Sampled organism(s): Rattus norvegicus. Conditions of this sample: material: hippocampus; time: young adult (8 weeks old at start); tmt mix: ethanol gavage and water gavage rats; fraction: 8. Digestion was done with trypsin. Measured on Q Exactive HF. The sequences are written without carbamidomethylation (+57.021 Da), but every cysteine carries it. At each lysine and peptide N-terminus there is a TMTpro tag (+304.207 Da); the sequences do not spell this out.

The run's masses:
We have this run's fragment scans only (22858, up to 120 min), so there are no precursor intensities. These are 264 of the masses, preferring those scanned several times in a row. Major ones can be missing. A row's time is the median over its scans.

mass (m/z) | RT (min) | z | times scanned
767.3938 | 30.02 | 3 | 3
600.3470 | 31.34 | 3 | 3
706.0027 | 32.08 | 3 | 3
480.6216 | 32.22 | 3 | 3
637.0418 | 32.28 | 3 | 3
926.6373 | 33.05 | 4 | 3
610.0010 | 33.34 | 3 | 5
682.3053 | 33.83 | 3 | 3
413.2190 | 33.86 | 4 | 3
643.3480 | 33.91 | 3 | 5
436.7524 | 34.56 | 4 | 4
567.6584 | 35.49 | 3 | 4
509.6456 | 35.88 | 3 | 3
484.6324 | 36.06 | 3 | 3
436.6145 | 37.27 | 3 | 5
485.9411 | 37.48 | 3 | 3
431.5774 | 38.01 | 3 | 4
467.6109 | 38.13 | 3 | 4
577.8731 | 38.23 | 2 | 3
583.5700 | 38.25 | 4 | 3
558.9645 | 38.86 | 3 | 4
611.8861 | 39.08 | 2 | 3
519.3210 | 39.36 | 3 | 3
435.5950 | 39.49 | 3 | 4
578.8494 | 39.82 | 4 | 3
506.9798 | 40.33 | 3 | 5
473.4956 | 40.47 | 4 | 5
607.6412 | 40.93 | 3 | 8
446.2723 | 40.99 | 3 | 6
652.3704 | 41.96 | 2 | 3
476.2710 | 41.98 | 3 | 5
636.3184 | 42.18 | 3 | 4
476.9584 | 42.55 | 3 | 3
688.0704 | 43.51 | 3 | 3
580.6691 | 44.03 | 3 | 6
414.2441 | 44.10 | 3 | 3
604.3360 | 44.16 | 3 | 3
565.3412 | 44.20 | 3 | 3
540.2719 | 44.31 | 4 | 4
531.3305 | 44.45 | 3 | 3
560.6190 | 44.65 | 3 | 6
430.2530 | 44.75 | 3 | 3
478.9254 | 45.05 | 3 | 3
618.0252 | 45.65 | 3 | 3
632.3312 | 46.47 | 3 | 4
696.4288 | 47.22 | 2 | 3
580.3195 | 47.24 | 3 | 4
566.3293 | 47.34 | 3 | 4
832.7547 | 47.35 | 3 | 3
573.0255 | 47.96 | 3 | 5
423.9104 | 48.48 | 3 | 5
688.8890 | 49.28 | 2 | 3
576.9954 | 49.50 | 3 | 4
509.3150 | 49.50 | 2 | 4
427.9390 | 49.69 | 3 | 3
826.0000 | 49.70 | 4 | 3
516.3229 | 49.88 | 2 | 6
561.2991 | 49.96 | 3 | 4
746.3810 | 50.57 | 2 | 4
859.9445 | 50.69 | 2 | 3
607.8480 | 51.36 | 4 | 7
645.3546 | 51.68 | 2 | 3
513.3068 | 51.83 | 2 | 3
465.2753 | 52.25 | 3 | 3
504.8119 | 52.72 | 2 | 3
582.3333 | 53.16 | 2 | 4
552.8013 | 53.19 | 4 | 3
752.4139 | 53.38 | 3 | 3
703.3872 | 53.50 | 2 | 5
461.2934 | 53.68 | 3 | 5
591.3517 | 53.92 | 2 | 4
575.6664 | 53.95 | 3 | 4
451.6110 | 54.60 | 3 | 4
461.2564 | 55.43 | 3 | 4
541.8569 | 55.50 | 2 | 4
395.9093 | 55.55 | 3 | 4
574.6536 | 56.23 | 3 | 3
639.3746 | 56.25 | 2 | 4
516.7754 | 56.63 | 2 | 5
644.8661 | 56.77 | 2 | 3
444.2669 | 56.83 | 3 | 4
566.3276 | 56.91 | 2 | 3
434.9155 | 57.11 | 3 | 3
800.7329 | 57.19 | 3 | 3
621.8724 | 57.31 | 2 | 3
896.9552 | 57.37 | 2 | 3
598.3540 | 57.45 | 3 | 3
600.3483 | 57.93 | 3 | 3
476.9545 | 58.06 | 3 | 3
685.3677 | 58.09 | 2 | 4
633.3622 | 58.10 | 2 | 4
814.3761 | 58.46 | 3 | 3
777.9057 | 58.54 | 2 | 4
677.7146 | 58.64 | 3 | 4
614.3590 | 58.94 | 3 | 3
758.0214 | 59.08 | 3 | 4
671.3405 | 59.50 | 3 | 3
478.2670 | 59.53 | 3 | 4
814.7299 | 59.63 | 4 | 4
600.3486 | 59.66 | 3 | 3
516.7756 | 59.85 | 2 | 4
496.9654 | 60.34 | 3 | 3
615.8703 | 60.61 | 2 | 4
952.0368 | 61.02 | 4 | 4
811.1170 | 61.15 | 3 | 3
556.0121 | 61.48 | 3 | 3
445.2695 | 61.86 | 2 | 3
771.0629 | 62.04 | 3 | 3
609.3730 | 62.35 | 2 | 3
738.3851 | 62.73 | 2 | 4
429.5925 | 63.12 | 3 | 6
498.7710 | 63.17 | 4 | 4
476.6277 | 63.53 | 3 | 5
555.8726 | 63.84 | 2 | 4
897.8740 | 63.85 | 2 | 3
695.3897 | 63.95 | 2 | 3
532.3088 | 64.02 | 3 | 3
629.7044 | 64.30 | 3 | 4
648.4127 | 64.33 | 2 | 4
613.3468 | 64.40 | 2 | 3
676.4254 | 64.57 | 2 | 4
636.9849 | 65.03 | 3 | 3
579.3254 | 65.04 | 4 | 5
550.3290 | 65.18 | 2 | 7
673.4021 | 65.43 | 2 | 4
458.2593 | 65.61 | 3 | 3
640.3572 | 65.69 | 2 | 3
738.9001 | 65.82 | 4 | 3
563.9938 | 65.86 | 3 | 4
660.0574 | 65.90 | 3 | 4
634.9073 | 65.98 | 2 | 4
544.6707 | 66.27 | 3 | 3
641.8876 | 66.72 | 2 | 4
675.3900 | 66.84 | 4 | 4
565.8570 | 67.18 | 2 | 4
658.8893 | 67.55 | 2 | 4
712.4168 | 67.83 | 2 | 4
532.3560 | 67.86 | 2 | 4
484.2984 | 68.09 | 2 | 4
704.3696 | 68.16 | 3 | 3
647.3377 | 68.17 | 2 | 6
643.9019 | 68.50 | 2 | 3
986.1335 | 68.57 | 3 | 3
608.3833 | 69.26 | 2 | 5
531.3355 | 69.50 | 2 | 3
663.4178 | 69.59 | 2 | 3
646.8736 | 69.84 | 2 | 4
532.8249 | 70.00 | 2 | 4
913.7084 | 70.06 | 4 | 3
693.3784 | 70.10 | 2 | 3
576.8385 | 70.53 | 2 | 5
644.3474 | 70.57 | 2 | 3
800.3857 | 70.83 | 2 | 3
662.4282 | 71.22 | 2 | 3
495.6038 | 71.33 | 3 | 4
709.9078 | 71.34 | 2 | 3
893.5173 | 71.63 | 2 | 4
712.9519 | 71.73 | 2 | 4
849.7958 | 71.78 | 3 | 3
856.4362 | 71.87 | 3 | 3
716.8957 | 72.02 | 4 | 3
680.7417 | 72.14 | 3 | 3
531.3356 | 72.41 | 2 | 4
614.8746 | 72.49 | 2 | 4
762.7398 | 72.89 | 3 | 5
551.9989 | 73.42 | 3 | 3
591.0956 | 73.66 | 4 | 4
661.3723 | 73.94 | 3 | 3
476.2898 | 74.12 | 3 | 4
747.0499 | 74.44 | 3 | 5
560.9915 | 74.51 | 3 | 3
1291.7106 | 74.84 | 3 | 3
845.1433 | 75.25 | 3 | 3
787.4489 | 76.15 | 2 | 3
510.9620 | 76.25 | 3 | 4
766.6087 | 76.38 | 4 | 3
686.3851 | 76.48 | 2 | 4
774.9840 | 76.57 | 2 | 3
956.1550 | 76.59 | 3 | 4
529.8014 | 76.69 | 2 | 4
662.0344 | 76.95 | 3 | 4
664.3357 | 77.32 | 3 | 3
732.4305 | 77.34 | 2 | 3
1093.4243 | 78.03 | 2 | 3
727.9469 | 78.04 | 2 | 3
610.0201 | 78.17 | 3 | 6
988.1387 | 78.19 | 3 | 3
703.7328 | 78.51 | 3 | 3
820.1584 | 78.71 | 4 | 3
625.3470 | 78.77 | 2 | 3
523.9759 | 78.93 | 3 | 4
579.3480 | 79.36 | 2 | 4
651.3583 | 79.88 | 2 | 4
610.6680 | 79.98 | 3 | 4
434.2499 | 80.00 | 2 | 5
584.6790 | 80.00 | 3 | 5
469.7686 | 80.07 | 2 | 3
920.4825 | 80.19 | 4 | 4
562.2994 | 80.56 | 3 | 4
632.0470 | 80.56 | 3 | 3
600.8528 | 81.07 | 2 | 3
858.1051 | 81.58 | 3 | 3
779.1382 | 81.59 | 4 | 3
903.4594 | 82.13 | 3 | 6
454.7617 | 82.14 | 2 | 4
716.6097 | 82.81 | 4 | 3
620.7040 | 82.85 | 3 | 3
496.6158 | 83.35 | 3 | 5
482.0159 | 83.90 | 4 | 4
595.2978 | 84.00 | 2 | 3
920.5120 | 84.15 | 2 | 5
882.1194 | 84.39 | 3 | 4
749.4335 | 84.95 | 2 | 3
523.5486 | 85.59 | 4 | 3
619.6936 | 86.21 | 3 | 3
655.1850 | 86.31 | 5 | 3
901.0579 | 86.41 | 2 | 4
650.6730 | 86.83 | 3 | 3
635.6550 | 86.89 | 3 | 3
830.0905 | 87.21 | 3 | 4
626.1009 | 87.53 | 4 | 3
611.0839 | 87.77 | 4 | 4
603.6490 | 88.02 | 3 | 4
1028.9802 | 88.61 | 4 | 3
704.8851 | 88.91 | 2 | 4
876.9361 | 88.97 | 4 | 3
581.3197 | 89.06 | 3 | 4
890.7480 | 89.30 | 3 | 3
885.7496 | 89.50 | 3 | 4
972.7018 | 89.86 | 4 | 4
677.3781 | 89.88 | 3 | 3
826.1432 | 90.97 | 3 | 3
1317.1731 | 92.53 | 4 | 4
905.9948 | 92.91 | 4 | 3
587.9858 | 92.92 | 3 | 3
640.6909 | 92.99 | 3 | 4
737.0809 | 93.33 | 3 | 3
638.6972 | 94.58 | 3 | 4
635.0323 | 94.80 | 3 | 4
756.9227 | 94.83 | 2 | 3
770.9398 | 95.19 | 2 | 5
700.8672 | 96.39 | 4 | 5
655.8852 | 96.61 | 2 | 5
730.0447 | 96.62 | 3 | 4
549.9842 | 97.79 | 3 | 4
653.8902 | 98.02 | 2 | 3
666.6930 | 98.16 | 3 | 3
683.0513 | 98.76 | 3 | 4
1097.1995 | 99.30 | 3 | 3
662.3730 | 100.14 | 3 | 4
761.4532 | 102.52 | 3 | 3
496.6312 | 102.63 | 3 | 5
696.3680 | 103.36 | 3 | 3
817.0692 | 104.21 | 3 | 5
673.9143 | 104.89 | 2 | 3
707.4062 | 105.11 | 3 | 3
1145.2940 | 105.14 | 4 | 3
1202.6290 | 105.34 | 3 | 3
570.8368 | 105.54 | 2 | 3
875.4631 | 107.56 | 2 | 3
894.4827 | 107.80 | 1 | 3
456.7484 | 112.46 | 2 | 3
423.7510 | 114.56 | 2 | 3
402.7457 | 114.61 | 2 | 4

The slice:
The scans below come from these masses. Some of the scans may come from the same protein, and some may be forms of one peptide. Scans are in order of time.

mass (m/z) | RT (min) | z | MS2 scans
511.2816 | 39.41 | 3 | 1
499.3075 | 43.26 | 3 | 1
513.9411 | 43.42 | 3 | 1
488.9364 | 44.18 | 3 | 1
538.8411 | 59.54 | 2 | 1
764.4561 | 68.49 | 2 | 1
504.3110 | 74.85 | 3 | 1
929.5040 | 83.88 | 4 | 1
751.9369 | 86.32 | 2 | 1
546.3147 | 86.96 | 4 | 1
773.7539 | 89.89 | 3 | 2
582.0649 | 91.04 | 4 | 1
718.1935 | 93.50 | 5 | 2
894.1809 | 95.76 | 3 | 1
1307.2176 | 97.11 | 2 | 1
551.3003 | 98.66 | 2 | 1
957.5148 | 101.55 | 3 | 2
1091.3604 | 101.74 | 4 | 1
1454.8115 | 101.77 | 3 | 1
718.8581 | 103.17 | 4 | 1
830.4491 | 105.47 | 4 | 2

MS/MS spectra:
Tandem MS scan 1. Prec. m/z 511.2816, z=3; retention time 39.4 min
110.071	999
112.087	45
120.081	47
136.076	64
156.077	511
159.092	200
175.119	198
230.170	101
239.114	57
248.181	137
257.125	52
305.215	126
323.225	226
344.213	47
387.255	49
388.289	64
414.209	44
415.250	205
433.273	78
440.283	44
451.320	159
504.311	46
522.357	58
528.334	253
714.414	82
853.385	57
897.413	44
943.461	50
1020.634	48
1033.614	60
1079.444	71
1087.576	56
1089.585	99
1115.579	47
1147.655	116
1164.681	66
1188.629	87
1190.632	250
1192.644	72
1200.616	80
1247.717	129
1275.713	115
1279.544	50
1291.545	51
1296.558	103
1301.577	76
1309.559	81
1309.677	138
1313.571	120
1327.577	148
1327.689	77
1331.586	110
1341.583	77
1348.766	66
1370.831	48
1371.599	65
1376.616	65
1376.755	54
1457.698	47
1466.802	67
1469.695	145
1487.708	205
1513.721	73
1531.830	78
Candidate sequences:
  LSRPFQNQTH (prob. 40%)
  anything else (prob. 60%)
Protein: Mitogen-activated protein kinase 10 (Mapk10, P49187) (or a close relative), if the peptide is right
Ion assignments: imm(H) (110.071) | imm(R-NH3) (112.087) | imm(F) (120.081) | y1 (156.077) | y2-H2O (239.114) | y2 (257.125) | tag ion (305.215) | b6 (1033.614) | b7 (1147.655) | a8 (1247.717) | b8 (1275.713) | a9 (1348.766) | b9 (1376.755) | prec (1531.830)

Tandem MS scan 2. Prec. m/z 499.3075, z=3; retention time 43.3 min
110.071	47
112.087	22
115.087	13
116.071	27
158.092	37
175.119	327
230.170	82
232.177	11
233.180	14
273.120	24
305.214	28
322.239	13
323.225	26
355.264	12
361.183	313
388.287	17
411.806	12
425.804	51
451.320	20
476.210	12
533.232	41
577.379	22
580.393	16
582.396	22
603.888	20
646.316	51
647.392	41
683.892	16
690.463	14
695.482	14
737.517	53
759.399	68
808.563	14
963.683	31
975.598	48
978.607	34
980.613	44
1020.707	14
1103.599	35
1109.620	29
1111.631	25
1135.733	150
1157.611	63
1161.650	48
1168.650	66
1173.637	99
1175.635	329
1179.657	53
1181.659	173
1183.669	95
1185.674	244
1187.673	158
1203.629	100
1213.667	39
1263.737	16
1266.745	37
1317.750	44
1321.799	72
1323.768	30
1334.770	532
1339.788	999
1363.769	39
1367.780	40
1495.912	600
Candidate sequences:
  KIIGDADR (prob. 99%)
Protein: Exo/endonuclease G (Exog, A0ABK0LY75)
Ion assignments: imm(R-NH3) (112.087) | y1-NH3 (158.092) | y1 (175.119) | y2-NH3 (273.120) | tag ion (305.214) | y3 (361.183) | b2++ (425.804) | y4 (476.210) | y5 (533.232) | b6++ (603.888) | y6 (646.316) | b1 (737.517) | y7 (759.399) | b3 (963.683) | b4 (1020.707) | b5 (1135.733) | b7 (1321.799) | prec (1495.912)

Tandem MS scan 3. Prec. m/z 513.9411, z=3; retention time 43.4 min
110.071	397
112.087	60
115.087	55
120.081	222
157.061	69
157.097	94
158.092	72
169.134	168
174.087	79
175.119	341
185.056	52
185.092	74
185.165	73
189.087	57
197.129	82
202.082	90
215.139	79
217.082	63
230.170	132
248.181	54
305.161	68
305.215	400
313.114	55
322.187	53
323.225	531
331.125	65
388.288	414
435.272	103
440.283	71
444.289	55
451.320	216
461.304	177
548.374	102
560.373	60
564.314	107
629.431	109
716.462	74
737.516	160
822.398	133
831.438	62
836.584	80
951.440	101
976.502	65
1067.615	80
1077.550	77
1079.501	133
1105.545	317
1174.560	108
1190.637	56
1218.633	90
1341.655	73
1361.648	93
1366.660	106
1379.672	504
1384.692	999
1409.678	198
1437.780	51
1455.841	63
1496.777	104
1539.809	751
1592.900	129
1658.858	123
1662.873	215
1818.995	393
Candidate sequences:
  RQEEEELFR (prob. 99%)
Protein: GRB10 interacting GYF protein 1 (Gigyf1, A0ABK0LD97)
Ion assignments: imm(R-NH3) (112.087) | imm(F) (120.081) | y1-NH3 (158.092) | y1 (175.119) | y2-NH3 (305.161) | tag ion (305.215) | y2 (322.187) | y3 (435.272) | y4 (564.314) | y6 (822.398) | y7 (951.440) | b5 (976.502) | a6 (1077.550) | y8 (1079.501) | b6 (1105.545) | a7 (1190.637) | b7 (1218.633) | prec (1539.809)

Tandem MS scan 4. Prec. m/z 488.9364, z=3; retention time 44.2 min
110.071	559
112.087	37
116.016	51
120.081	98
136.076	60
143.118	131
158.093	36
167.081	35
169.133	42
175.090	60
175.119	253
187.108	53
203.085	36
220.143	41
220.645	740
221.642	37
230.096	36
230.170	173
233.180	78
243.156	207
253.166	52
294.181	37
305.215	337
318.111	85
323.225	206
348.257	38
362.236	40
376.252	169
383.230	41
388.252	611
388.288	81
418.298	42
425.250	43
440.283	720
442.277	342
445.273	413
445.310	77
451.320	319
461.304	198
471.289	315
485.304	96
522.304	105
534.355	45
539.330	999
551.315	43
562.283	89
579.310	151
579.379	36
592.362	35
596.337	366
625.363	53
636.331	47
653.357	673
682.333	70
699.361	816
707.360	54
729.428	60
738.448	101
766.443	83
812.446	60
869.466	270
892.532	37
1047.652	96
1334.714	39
Candidate sequences:
  YQGICPPVAR (prob. 99%)
Protein: Angiotensin-converting enzyme (Ace, P47820)
Ion assignments: imm(R-NH3) (112.087) | imm(Y) (136.076) | y1-NH3 (158.093) | y1 (175.119) | y4++ (221.642) | internal PPV (294.181) | tag ion (305.215) | y4-NH3 (425.250) | a1 (440.283) | y4 (442.277) | y5-NH3 (522.304) | y5 (539.330) | b2-NH3 (579.310) | b2 (596.337) | a3 (625.363) | b3-NH3 (636.331) | b3 (653.357) | y6-NH3 (682.333) | y6 (699.361) | a4 (738.448) | b4 (766.443) | y7 (812.446) | y8 (869.466)

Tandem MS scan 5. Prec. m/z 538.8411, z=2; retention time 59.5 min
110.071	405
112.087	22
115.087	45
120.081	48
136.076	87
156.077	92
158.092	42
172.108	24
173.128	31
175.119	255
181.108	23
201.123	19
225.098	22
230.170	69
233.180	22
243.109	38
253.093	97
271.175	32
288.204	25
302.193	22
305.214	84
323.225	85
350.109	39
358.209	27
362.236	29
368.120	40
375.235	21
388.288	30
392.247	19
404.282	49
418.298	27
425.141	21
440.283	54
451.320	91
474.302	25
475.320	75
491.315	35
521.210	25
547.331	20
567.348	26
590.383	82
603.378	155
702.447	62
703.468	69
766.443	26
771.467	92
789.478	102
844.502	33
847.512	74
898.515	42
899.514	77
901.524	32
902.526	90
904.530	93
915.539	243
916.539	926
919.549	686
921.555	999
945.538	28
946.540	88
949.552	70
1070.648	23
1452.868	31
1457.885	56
Candidate sequences:
  GLQVSIR (prob. 90%)
Protein: Sortilin-related VPS10 domain containing receptor 2 (Sorcs2, D3ZW09)
Ion assignments: imm(R-NH3) (112.087) | y1-NH3 (158.092) | y1 (175.119) | y2-NH3 (271.175) | y2 (288.204) | tag ion (305.214) | y3-NH3 (358.209) | b1 (362.236) | y3 (375.235) | y4 (474.302) | b2 (475.320) | b3 (603.378) | b4 (702.447) | b5-H2O (771.467) | b5 (789.478)

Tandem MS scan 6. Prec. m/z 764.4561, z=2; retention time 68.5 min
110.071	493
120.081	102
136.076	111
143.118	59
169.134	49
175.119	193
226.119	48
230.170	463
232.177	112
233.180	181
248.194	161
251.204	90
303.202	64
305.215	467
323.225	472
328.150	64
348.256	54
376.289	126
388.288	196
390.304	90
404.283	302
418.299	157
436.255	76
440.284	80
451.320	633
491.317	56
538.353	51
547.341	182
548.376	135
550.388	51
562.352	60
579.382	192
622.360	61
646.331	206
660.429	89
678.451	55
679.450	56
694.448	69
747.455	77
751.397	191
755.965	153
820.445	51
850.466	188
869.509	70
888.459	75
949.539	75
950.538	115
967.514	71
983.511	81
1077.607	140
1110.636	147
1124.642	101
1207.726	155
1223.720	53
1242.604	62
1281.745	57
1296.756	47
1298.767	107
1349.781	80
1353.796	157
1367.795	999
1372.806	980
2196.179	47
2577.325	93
Candidate sequences:
  VSMEVVQK (prob. 99%)
Protein: Crystallin zeta like 1 (Cryzl1, Q5XI39)
Ion assignments: tag ion (305.215) | a1 (376.289) | b1 (404.283) | y1 (451.320) | b2 (491.317) | y2-NH3 (562.352) | y2 (579.382) | b3 (622.360) | y3 (678.451) | b4 (751.397) | b5 (850.466) | b6 (949.539) | b7 (1077.607) | y7 (1124.642)

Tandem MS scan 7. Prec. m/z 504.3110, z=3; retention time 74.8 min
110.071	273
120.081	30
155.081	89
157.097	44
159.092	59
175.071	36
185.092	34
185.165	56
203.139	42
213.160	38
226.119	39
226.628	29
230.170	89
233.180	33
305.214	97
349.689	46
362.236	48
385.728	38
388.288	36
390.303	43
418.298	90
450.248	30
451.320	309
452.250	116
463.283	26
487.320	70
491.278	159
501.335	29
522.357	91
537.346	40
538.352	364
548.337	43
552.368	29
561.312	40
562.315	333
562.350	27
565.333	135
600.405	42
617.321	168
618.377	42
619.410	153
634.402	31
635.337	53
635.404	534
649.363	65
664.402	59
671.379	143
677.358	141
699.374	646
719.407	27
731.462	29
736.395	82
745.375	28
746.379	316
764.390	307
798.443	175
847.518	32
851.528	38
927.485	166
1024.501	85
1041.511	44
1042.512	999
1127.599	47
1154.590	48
Candidate sequences:
  M(+15.99)LVIDPAK (prob. 90%)
Protein: Mitogen-activated protein kinase 10 (Mapk10, P49187)
Ion assignments: tag ion (305.214) | y1 (451.320) | b1 (452.250) | b2-CH4SO (501.335) | y2 (522.357) | b2 (565.333) | b3-CH4SO (600.405) | y3 (619.410) | b3 (664.402) | y5 (847.518)

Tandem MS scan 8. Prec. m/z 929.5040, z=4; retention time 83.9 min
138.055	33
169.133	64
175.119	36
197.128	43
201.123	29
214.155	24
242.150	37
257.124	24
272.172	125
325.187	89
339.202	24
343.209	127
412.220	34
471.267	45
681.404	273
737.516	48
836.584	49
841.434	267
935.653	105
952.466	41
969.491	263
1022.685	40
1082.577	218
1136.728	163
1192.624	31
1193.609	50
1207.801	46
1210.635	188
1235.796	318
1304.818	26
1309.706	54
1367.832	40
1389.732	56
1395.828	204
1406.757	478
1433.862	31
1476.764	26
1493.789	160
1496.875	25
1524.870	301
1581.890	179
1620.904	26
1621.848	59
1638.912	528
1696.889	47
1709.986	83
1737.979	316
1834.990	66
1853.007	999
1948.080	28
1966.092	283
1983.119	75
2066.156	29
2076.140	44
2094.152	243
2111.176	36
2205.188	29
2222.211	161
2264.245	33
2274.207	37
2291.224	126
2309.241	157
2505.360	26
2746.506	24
Candidate sequences:
  KVVSNVCEGGVDLQQSPVQLQCPLQAPR (prob. 99%)
Protein: Sortilin-related VPS10 domain containing receptor 2 (Sorcs2, D3ZW09)
Ion assignments: internal PV-CO (169.133) | y1 (175.119) | internal PV (197.128) | internal LQ-CO (214.155) | internal LQ (242.150) | internal QQ (257.124) | y2 (272.172) | internal PVQ (325.187) | internal PLQ (339.202) | y3 (343.209) | internal QSPV (412.220) | y4 (471.267) | y6 (681.404) | b1 (737.516) | b2 (836.584) | y7 (841.434) | b3 (935.653) | y8-NH3 (952.466) | y8 (969.491) | b4 (1022.685) | y9 (1082.577) | b5 (1136.728) | y10-NH3 (1193.609) | a6 (1207.801) | y10 (1210.635) | b6 (1235.796) | y11 (1309.706) | a7 (1367.832) | y12-NH3 (1389.732) | b7 (1395.828) | y12 (1406.757) | y13-NH3 (1476.764) | y13 (1493.789) | a8 (1496.875) | b8 (1524.870) | b9 (1581.890) | b10-H2O (1620.904) | y14 (1621.848) | b10 (1638.912) | a11 (1709.986) | b11 (1737.979) | b12-H2O (1834.990) | b12 (1853.007) | b13-H2O (1948.080) | b13 (1966.092) | a14 (2066.156) | b14-H2O (2076.140) | b14 (2094.152) | b15-NH3 (2205.188) | b15 (2222.211) | b16-H2O (2291.224) | b16 (2309.241) | b18 (2505.360) | b20 (2746.506)

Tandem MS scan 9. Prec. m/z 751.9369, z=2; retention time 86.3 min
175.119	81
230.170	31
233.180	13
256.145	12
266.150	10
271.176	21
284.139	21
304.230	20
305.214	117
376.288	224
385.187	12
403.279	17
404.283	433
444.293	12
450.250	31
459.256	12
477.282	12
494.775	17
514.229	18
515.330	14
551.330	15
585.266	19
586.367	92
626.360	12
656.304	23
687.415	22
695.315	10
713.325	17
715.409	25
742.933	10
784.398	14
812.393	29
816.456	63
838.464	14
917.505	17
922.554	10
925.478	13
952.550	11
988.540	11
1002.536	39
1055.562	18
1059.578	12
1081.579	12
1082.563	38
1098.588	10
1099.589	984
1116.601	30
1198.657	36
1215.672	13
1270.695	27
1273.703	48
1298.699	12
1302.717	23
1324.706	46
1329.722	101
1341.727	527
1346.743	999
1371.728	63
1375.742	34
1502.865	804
Candidate sequences:
  VPWTEAAGVIR (prob. 99%)
Protein: Crystallin zeta like 1 (Cryzl1, Q5XI39)
Ion assignments: y1 (175.119) | y2-NH3 (271.176) | tag ion (305.214) | a1 (376.288) | internal PWT (385.187) | b1 (404.283) | y4 (444.293) | internal PWTE (514.229) | y5 (515.330) | internal PWTEA (585.266) | y6 (586.367) | internal PWTEAA (656.304) | b3 (687.415) | y7 (715.409) | prec-H2O++ (742.933) | y8 (816.456) | b5 (917.505) | b6 (988.540) | y9 (1002.536) | b7 (1059.578) | y10-H2O (1081.579) | y10-NH3 (1082.563) | b8-H2O (1098.588) | y10 (1099.589) | b8 (1116.601) | b9 (1215.672) | prec (1502.865)

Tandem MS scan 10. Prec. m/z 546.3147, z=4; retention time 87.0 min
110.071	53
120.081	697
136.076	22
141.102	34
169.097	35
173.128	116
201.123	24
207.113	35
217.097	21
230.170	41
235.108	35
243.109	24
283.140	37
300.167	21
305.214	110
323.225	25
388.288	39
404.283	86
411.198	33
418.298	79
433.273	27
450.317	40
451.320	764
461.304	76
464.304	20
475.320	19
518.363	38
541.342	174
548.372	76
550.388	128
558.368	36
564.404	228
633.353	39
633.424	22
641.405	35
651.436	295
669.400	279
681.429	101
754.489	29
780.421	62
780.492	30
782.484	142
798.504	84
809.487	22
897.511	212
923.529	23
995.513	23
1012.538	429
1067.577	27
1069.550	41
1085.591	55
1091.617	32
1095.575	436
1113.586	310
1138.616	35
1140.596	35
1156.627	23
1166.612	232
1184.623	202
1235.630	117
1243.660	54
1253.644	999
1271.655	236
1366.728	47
Candidate sequences:
  VHQLDDTASIFSLK (prob. 99%)
Protein: Cyclin-dependent kinase 18 (Cdk18, O35832)
Ion assignments: imm(H) (110.071) | imm(F) (120.081) | internal SI-CO (173.128) | internal SI (201.123) | internal FS-CO (207.113) | internal FS-H2O (217.097) | internal FS (235.108) | tag ion (305.214) | b1 (404.283) | y1 (451.320) | b2 (541.342) | y2 (564.404) | y3-H2O (633.424) | a3 (641.405) | y3 (651.436) | b3 (669.400) | a4 (754.489) | y4-H2O (780.492) | b4 (782.484) | y4 (798.504) | b5 (897.511) | b6-NH3 (995.513) | b6 (1012.538) | a7 (1085.591) | prec++ (1091.617) | b7-H2O (1095.575) | b7 (1113.586) | a8 (1156.627) | b8-H2O (1166.612) | b8 (1184.623) | a9 (1243.660) | b9-H2O (1253.644) | b9 (1271.655) | b10-H2O (1366.728)

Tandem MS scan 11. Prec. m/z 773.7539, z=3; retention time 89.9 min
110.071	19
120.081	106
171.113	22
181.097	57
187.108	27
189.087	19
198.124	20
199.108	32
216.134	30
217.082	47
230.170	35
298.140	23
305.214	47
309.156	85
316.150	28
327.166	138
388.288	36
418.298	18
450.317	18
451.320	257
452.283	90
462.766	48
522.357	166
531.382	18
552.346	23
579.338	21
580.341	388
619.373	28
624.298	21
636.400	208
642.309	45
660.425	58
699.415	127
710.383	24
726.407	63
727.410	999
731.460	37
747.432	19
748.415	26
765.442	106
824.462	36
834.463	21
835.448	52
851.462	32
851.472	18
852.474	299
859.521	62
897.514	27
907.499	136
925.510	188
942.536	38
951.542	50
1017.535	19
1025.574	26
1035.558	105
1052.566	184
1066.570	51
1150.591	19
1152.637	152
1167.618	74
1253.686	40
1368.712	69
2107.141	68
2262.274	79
Candidate sequences:
  FQFPTQVTDVSENAK (prob. 99%)
Protein: Serine/threonine-protein kinase MRCK alpha (Cdc42bpa, O54874)
Ion assignments: imm(F) (120.081) | internal PT-CO (171.113) | internal PT-H2O (181.097) | internal VS (187.108) | internal TD-CO (189.087) | internal PT (199.108) | internal TD (217.082) | internal VTD-H2O (298.140) | tag ion (305.214) | internal PTQ-H2O (309.156) | internal VTD (316.150) | internal PTQ (327.166) | y1 (451.320) | b1 (452.283) | y2 (522.357) | a2 (552.346) | b2 (580.341) | y3-NH3 (619.373) | y3 (636.400) | internal PTQVTD (642.309) | a3 (699.415) | b3-NH3 (710.383) | b3 (727.410) | y4-H2O (747.432) | y4-NH3 (748.415) | y4 (765.442) | b4 (824.462) | y5-H2O (834.463) | y5-NH3 (835.448) | y5 (852.474) | a5 (897.514) | b5-H2O (907.499) | b5 (925.510) | y6 (951.542) | b6-H2O (1035.558) | y7 (1066.570) | y8-NH3 (1150.591) | b7 (1152.637) | y8 (1167.618) | b8 (1253.686) | b9 (1368.712)

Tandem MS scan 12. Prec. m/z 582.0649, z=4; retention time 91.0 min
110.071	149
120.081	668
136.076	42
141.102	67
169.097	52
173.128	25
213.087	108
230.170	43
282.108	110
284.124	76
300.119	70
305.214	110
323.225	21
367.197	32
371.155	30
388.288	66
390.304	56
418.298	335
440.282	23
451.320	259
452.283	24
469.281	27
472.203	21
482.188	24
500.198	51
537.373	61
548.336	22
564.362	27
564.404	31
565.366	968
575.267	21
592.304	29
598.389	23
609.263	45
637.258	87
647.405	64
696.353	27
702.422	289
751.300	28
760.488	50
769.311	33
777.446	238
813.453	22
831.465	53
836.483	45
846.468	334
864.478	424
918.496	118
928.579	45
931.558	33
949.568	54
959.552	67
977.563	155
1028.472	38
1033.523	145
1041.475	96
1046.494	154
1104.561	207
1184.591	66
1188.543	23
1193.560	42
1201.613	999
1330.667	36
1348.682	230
Candidate sequences:
  LFPDSLFPADSEHNK (prob. 99%)
Protein: Mitogen-activated protein kinase 10 (Mapk10, P49187)
Ion assignments: imm(H) (110.071) | imm(F) (120.081) | internal PA-CO (141.102) | internal PA (169.097) | internal PD (213.087) | internal PDS-H2O (282.108) | internal PAD (284.124) | internal PDS (300.119) | tag ion (305.214) | internal PADS (371.155) | a1 (390.304) | b1 (418.298) | y1 (451.320) | internal PADSE (500.198) | a2 (537.373) | y2-NH3 (548.336) | b2 (565.366) | y8-H2O++ (592.304) | internal PADSEH (637.258) | y3 (702.422) | b4 (777.446) | y4-H2O (813.453) | y4 (831.465) | a5 (836.483) | b5-H2O (846.468) | b5 (864.478) | y5 (918.496) | a6 (949.568) | b6-H2O (959.552) | b6 (977.563) | y6 (1033.523) | y7 (1104.561) | y8-NH3 (1184.591) | y8 (1201.613) | y9-H2O (1330.667) | y9 (1348.682)

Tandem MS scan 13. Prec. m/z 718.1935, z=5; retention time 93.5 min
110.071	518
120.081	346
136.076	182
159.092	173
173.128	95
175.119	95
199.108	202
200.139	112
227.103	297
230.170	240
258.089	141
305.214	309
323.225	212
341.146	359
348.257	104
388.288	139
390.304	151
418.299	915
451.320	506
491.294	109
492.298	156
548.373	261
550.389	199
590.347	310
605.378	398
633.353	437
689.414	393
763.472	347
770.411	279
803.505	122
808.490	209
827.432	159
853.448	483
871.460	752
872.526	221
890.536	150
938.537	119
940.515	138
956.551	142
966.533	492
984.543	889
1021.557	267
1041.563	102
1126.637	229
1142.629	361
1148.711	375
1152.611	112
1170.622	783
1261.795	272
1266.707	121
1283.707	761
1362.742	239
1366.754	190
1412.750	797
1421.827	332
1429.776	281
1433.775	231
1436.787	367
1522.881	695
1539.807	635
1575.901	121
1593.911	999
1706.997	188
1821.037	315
Candidate sequences:
  NVDHTLWLEQPENIATCIALRPYPK (prob. 99%)
Protein: peptidyl-tRNA hydrolase (Ptrhd1, D3ZBG6)
Ion assignments: imm(H) (110.071) | imm(Y) (136.076) | imm(W) (159.092) | internal PE-CO (199.108) | internal PE (227.103) | tag ion (305.214) | internal PEN (341.146) | y1 (451.320) | y2 (548.373) | b3 (633.353) | b4 (770.411) | y4 (808.490) | b5-H2O (853.448) | b5 (871.460) | a6 (956.551) | b6-H2O (966.533) | b6 (984.543) | a7 (1142.629) | y7 (1148.711) | y17++ (1152.611) | b7 (1170.622) | y8 (1261.795) | b8 (1283.707) | b9 (1412.750) | y9 (1421.827) | y10 (1522.881) | y11-H2O (1575.901) | y11 (1593.911) | y12 (1706.997) | y13 (1821.037)

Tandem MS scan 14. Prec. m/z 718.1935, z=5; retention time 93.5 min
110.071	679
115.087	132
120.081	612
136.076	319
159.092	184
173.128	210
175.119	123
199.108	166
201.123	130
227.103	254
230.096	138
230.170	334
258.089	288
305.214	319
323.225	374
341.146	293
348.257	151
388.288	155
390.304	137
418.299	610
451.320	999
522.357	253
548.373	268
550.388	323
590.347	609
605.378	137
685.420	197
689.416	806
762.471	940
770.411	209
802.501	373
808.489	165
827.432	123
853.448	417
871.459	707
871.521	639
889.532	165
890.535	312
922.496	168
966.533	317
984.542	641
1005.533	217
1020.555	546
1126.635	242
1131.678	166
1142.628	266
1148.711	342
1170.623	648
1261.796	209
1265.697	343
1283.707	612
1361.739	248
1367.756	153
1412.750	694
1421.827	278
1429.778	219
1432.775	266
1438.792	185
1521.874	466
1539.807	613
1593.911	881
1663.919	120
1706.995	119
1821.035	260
Same precursor as scan 13 and at about the same time. Shared peaks include scan 13's y2, y4, y7, y8, y9, y11, y12 and y13.
Candidate sequences:
  NVDHTLWLEQPENIATCIALRPYPK (prob. 99%)
Protein: peptidyl-tRNA hydrolase (Ptrhd1, D3ZBG6)
Ion assignments: imm(H) (110.071) | imm(Y) (136.076) | imm(W) (159.092) | internal PE-CO (199.108) | internal PE (227.103) | tag ion (305.214) | internal PEN (341.146) | y1 (451.320) | y2 (548.373) | b4 (770.411) | y4 (808.489) | b5-H2O (853.448) | b5 (871.459) | b6-H2O (966.533) | b6 (984.542) | y7-NH3 (1131.678) | a7 (1142.628) | y7 (1148.711) | b7 (1170.623) | y8 (1261.796) | b8-H2O (1265.697) | b8 (1283.707) | b9 (1412.750) | y9 (1421.827) | y11 (1593.911) | y12 (1706.995) | y13 (1821.035)
Likely also present: LGDVISIQPCPDVK/3 at m/z 717.08, with y2 (550.388) | b3 (590.347) | b4 (689.416) | y4 (762.471) | b5 (802.501) | b6 (889.532) | y5 (922.496)

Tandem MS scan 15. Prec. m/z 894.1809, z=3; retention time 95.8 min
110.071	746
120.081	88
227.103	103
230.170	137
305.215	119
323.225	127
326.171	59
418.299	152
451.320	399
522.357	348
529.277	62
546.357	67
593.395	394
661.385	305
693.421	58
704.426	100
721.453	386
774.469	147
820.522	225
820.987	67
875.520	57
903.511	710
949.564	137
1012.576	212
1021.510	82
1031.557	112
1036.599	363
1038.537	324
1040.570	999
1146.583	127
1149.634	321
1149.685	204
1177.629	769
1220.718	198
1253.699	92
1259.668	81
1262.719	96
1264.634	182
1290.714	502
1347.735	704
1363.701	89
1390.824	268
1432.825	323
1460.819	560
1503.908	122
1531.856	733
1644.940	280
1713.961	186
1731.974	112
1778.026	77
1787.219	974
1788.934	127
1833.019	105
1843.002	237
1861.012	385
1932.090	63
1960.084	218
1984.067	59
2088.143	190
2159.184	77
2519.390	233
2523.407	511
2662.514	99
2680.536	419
Candidate sequences:
  IQDLEHHLGLALSEVQAAK (prob. 99%)
Protein: RAB GTPase activating protein 1 (Rabgap1, D3ZX42)
Ion assignments: imm(H) (110.071) | tag ion (305.215) | b1 (418.299) | y1 (451.320) | y2 (522.357) | b2 (546.357) | y3 (593.395) | b3 (661.385) | y4-NH3 (704.426) | y4 (721.453) | b4 (774.469) | y5 (820.522) | y13++ (820.987) | a5 (875.520) | b5 (903.511) | y6 (949.564) | a6 (1012.576) | y7 (1036.599) | b6 (1040.570) | a7 (1149.634) | y8 (1149.685) | b7 (1177.629) | y9 (1220.718) | a8 (1262.719) | b8 (1290.714) | b9 (1347.735) | y11 (1390.824) | a10 (1432.825) | b10 (1460.819) | y12 (1503.908) | b11 (1531.856) | b12 (1644.940) | b13-H2O (1713.961) | b13 (1731.974) | y14 (1778.026) | a14 (1833.019) | b14-H2O (1843.002) | b14 (1861.012) | a15 (1932.090) | b15 (1960.084) | b16 (2088.143) | b17 (2159.184) | prec (2680.536)

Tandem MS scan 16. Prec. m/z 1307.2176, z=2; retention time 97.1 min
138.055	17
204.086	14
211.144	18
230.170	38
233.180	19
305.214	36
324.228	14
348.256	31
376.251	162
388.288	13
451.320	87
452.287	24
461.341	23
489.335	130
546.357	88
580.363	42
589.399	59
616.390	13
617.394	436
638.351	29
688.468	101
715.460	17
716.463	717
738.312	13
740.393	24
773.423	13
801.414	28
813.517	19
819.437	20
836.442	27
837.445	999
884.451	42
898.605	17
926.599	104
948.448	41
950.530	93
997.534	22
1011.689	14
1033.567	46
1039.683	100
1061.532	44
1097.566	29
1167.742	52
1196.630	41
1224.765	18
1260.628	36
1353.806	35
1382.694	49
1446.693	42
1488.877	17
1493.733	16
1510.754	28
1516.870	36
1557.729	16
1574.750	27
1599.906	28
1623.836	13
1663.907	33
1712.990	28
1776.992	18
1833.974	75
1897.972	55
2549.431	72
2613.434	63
Candidate sequences:
  AIGAVPLIQGEYM(+15.99)IPCEK (prob. 99%)
Protein: Cathepsin D (Ctsd, P24268)
Ion assignments: internal PL (211.144) | tag ion (305.214) | internal PLI (324.228) | a1 (348.256) | b1 (376.251) | y1 (451.320) | internal PLIQ (452.287) | a2 (461.341) | b2 (489.335) | b3 (546.357) | y2 (580.363) | a4 (589.399) | b4 (617.394) | internal PLIQGE (638.351) | a5 (688.468) | b5 (716.463) | y3 (740.393) | b6 (813.517) | y4-H2O (819.437) | y4 (837.445) | a7 (898.605) | b7 (926.599) | y5 (950.530) | a8 (1011.689) | y6-CH4SO (1033.567) | b8 (1039.683) | y6 (1097.566) | b9 (1167.742) | y7-CH4SO (1196.630) | b10 (1224.765) | y7 (1260.628) | b11 (1353.806) | y9-CH4SO (1382.694) | y9 (1446.693) | a12 (1488.877) | y10-CH4SO (1510.754) | b12 (1516.870) | y10-NH3 (1557.729) | y10 (1574.750) | b13-CH4SO (1599.906) | y11-CH4SO (1623.836) | b13 (1663.907) | b14-CH4SO (1712.990) | b14 (1776.992) | y13-CH4SO (1833.974) | y13 (1897.972) | prec (2613.434)

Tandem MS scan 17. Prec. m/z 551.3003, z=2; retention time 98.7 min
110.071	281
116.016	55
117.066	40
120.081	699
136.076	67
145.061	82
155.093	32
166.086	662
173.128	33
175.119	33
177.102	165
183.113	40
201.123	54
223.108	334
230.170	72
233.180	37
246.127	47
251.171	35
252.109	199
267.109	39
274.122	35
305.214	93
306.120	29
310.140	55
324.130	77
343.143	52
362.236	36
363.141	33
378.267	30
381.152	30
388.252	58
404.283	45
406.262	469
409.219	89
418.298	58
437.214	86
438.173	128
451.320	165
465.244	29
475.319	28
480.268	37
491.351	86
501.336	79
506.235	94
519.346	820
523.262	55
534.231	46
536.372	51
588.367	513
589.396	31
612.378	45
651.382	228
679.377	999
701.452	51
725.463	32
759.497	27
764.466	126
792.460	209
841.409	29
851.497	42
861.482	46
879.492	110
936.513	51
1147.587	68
Candidate sequences:
  TICLSGF (prob. 99%)
Protein: Cathepsin D (Ctsd, P24268)
Ion assignments: internal SG-CO (117.066) | imm(F) (120.081) | internal SG (145.061) | y1 (166.086) | internal LS-CO (173.128) | internal LS-H2O (183.113) | internal LS (201.123) | y2 (223.108) | internal IC-CO (246.127) | internal IC (274.122) | tag ion (305.214) | y3 (310.140) | a1 (378.267) | b1 (406.262) | a2 (491.351) | b2-H2O (501.336) | b2 (519.346) | a3 (651.382) | b3 (679.377) | a4 (764.466) | b4 (792.460) | a5 (851.497) | b5-H2O (861.482) | b5 (879.492) | b6 (936.513)

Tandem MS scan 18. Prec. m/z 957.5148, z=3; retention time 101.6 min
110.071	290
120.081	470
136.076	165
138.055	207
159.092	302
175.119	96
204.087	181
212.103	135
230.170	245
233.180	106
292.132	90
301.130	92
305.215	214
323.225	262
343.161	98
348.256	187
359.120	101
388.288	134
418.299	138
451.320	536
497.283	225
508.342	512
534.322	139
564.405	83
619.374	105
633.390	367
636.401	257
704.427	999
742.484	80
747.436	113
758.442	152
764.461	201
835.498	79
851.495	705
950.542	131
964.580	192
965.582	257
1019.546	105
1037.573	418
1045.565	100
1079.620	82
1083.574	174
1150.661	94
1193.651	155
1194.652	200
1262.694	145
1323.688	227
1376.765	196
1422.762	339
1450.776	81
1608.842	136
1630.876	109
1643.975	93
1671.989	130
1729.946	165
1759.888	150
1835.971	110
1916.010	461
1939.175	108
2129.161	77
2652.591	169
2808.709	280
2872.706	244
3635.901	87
Candidate sequences:
  GATVAFLNDEVWNLSNAQQGK (prob. 99%)
Protein: Crystallin zeta like 1 (Cryzl1, Q5XI39)
Ion assignments: imm(F) (120.081) | imm(W) (159.092) | tag ion (305.215) | internal LND (343.161) | internal NDE (359.120) | y1 (451.320) | y2 (508.342) | b3 (534.322) | y3-NH3 (619.374) | b4 (633.390) | y3 (636.401) | b5 (704.427) | y4-NH3 (747.436) | y4 (764.461) | y5 (835.498) | b6 (851.495) | b7 (964.580) | y7-NH3 (1019.546) | b9 (1193.651) | b9 iso1 (1194.652)

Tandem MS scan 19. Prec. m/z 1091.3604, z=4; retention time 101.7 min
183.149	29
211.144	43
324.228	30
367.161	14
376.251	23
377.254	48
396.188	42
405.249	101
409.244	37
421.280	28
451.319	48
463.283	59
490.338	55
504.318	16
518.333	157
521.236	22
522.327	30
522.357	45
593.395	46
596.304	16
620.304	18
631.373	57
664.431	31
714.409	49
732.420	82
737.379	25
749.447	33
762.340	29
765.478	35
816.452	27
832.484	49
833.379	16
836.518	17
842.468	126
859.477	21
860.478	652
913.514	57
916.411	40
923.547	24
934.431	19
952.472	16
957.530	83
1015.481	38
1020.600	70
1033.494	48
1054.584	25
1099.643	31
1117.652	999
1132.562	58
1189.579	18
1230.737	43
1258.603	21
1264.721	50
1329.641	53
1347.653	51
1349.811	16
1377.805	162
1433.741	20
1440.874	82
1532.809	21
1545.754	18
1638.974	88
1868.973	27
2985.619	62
Candidate sequences:
  ASPATQPPPLLPPSNPGPDATVVGSAPTPLLPPSATAAAK (prob. 99%)
Protein: KH domain-containing, RNA-binding, signal transduction-associated protein 1 (Khdrbs1, Q91V33)
Ion assignments: internal PL-CO (183.149) | internal PL (211.144) | internal PLL (324.228) | internal PGPD (367.161) | b1 (376.251) | internal PPSN (396.188) | internal PPPL (405.249) | internal PTPL (409.244) | internal PPLL (421.280) | y1 (451.319) | b2 (463.283) | internal PPPLL (518.333) | internal PTPLL (522.327) | y2 (522.357) | y3 (593.395) | b4 (631.373) | y4 (664.431) | b5-H2O (714.409) | b5 (732.420) | y5 (765.478) | a6 (832.484) | y6 (836.518) | b6-H2O (842.468) | b6 (860.478) | y7 (923.547) | b7 (957.530) | y8 (1020.600) | b8 (1054.584) | y9-H2O (1099.643) | y9 (1117.652) | y10 (1230.737) | b10 (1264.721) | a11 (1349.811) | b11 (1377.805) | y12 (1440.874) | y14 (1638.974) | y29 (2985.619)

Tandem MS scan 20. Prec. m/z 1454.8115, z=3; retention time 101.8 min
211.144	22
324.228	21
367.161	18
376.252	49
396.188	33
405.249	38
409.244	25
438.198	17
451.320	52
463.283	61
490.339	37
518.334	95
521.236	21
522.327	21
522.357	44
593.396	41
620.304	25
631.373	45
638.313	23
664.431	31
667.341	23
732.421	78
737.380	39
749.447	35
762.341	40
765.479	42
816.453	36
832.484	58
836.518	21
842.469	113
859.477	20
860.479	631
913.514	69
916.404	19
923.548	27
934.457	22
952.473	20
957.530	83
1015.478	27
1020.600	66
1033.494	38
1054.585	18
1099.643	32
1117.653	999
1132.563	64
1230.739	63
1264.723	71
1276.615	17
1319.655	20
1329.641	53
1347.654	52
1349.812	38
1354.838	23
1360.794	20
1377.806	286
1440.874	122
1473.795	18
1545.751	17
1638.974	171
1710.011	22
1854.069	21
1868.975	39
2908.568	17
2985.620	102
The same neutral mass as scan 19, in a different charge state and at about the same time. Recurring here: that scan's y6, y7, y8, y9, y10, y12, y14 and y29.
Candidate sequences:
  ASPATQPPPLLPPSNPGPDATVVGSAPTPLLPPSATAAAK (prob. 99%)
Protein: KH domain-containing, RNA-binding, signal transduction-associated protein 1 (Khdrbs1, Q91V33)
Ion assignments: internal PL (211.144) | internal PLL (324.228) | internal PGPD (367.161) | b1 (376.252) | internal PPSN (396.188) | internal PPPL (405.249) | internal PTPL (409.244) | internal PGPDA (438.198) | y1 (451.320) | b2 (463.283) | internal PPPLL (518.334) | internal PTPLL (522.327) | y2 (522.357) | y3 (593.396) | b4 (631.373) | y4 (664.431) | b5 (732.421) | y5 (765.479) | a6 (832.484) | y6 (836.518) | b6-H2O (842.469) | b6 (860.479) | y7 (923.548) | b7 (957.530) | y8 (1020.600) | b8 (1054.585) | y9-H2O (1099.643) | y9 (1117.653) | y10 (1230.739) | b10 (1264.723) | a11 (1349.812) | b11 (1377.806) | y12 (1440.874) | y14 (1638.974) | y15 (1710.011) | y17 (1854.069) | y29 (2985.620)

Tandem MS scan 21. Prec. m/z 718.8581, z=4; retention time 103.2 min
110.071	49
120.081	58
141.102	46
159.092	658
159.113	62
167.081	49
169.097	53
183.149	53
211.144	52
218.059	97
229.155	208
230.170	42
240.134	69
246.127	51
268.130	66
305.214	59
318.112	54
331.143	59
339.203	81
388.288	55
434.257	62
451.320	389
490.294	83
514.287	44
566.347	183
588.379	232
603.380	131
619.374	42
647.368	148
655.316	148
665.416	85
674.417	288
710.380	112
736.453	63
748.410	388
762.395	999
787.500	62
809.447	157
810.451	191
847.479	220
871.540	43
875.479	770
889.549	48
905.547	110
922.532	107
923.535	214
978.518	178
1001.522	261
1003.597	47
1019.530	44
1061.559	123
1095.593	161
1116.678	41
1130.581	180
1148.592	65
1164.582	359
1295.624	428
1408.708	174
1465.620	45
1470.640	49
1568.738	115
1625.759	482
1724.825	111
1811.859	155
Candidate sequences:
  ENVDLWSVGCIMGEMVCHK (prob. 99%)
Protein: a variant or close relative of Mitogen-activated protein kinase 10 (Mapk10, P49187)
Ion assignments: imm(H) (110.071) | imm(W) (159.092) | internal GC (218.059) | tag ion (305.214) | internal MGE (318.112) | internal GCI (331.143) | b1 (434.257) | y1 (451.320) | y2 (588.379) | a3 (619.374) | b3 (647.368) | y3 (748.410) | b4 (762.395) | y4 (847.479) | b5 (875.479) | y5 (978.518) | b6 (1061.559) | b7-H2O (1130.581) | b7 (1148.592) | y7 (1164.582) | y8 (1295.624) | y9 (1408.708) | y10 (1568.738) | y11 (1625.759) | y12 (1724.825) | y13 (1811.859)

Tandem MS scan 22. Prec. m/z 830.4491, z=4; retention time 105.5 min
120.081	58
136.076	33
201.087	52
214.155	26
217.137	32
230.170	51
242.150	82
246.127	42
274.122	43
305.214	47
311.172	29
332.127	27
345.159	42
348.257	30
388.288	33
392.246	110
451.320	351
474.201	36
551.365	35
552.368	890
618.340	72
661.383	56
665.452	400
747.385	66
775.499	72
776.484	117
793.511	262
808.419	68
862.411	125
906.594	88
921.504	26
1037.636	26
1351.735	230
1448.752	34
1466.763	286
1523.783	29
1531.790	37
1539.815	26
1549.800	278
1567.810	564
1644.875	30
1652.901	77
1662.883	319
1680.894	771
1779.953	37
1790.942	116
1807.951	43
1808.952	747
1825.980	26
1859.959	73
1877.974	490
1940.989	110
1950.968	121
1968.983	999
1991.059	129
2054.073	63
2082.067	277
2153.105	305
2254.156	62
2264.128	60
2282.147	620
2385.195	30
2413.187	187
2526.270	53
Candidate sequences:
  SPEEDGKDTLQCIAEMLQITK (prob. 99%)
Protein: Inositol polyphosphate-5-phosphatase F (Inpp5f, A0A8I5ZLP4)
Ion assignments: internal AE (201.087) | internal LQ-CO (214.155) | internal LQ (242.150) | internal CI-CO (246.127) | internal CI (274.122) | tag ion (305.214) | internal AEM (332.127) | internal CIA (345.159) | b1 (392.246) | y1 (451.320) | internal CIAE (474.201) | y2 (552.368) | b3 (618.340) | y3 (665.452) | b4 (747.385) | y4-H2O (775.499) | y4-NH3 (776.484) | y4 (793.511) | b5 (862.411) | y5 (906.594) | y6 (1037.636) | b7 (1351.735) | b8-H2O (1448.752) | b8 (1466.763) | a9 (1539.815) | b9-H2O (1549.800) | b9 (1567.810) | a10 (1652.901) | b10-H2O (1662.883) | b10 (1680.894) | b11-H2O (1790.942) | b11 (1808.952) | a12 (1940.989) | b12-H2O (1950.968) | b12 (1968.983) | a13 (2054.073) | b13 (2082.067) | b14 (2153.105) | a15 (2254.156) | b15-H2O (2264.128) | b15 (2282.147) | a16 (2385.195) | b16 (2413.187) | b17 (2526.270)

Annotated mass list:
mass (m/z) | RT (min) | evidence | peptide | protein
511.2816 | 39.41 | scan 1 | LSRPFQNQTH (only a guess) | Mapk10 (or a close relative), if the peptide is right
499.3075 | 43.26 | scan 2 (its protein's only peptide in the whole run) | KIIGDADR | Exog (rests on one peptide)
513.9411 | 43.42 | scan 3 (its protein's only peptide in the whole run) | RQEEEELFR | Gigyf1 (rests on one peptide)
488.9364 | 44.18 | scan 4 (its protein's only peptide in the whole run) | YQGICPPVAR | Ace (rests on one peptide)
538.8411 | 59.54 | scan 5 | GLQVSIR | Sorcs2
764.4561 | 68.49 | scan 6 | VSMEVVQK | Cryzl1
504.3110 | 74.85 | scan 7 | M(+15.99)LVIDPAK | Mapk10
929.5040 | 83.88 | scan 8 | KVVSNVCEGGVDLQQSPVQLQCPLQAPR | Sorcs2
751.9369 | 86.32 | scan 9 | VPWTEAAGVIR | Cryzl1
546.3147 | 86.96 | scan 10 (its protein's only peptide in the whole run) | VHQLDDTASIFSLK | Cdk18 (rests on one peptide)
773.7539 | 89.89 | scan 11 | FQFPTQVTDVSENAK | Cdc42bpa
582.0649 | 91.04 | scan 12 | LFPDSLFPADSEHNK | Mapk10
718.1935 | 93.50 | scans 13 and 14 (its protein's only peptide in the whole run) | NVDHTLWLEQPENIATCIALRPYPK | Ptrhd1 (rests on one peptide)
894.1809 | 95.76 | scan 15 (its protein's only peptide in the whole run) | IQDLEHHLGLALSEVQAAK | Rabgap1 (rests on one peptide)
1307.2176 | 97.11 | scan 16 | AIGAVPLIQGEYM(+15.99)IPCEK | Ctsd
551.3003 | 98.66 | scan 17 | TICLSGF | Ctsd
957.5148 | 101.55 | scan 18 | GATVAFLNDEVWNLSNAQQGK | Cryzl1
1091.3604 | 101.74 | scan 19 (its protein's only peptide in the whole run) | ASPATQPPPLLPPSNPGPDATVVGSAPTPLLPPSATAAAK | Khdrbs1 (rests on one peptide)
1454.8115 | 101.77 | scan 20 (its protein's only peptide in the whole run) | ASPATQPPPLLPPSNPGPDATVVGSAPTPLLPPSATAAAK | Khdrbs1 (rests on one peptide)
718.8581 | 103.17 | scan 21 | ENVDLWSVGCIMGEMVCHK | a variant or close relative of Mapk10
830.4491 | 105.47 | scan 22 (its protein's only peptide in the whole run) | SPEEDGKDTLQCIAEMLQITK | Inpp5f (rests on one peptide)

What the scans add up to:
- Scans 5 and 8: 2 peptides of Sortilin-related VPS10 domain containing receptor 2 (Sorcs2, D3ZW09). These scans cover residues 759-793 of its 1164 residues.
- Scans 6, 9 and 18: 3 peptides of Crystallin zeta like 1 (Cryzl1, Q5XI39). These scans cover residues 117-127, 278-298 and 330-337 of its 348 residues.
- Scans 7, 12 and 21: 3 peptides of Mitogen-activated protein kinase 10 (Mapk10, P49187) or of its close relatives. Scan 1 may belong here too.
- Scans 16 and 17: 2 peptides of Cathepsin D (Ctsd, P24268). These scans cover residues 309-326 and 359-365 of its 407 residues.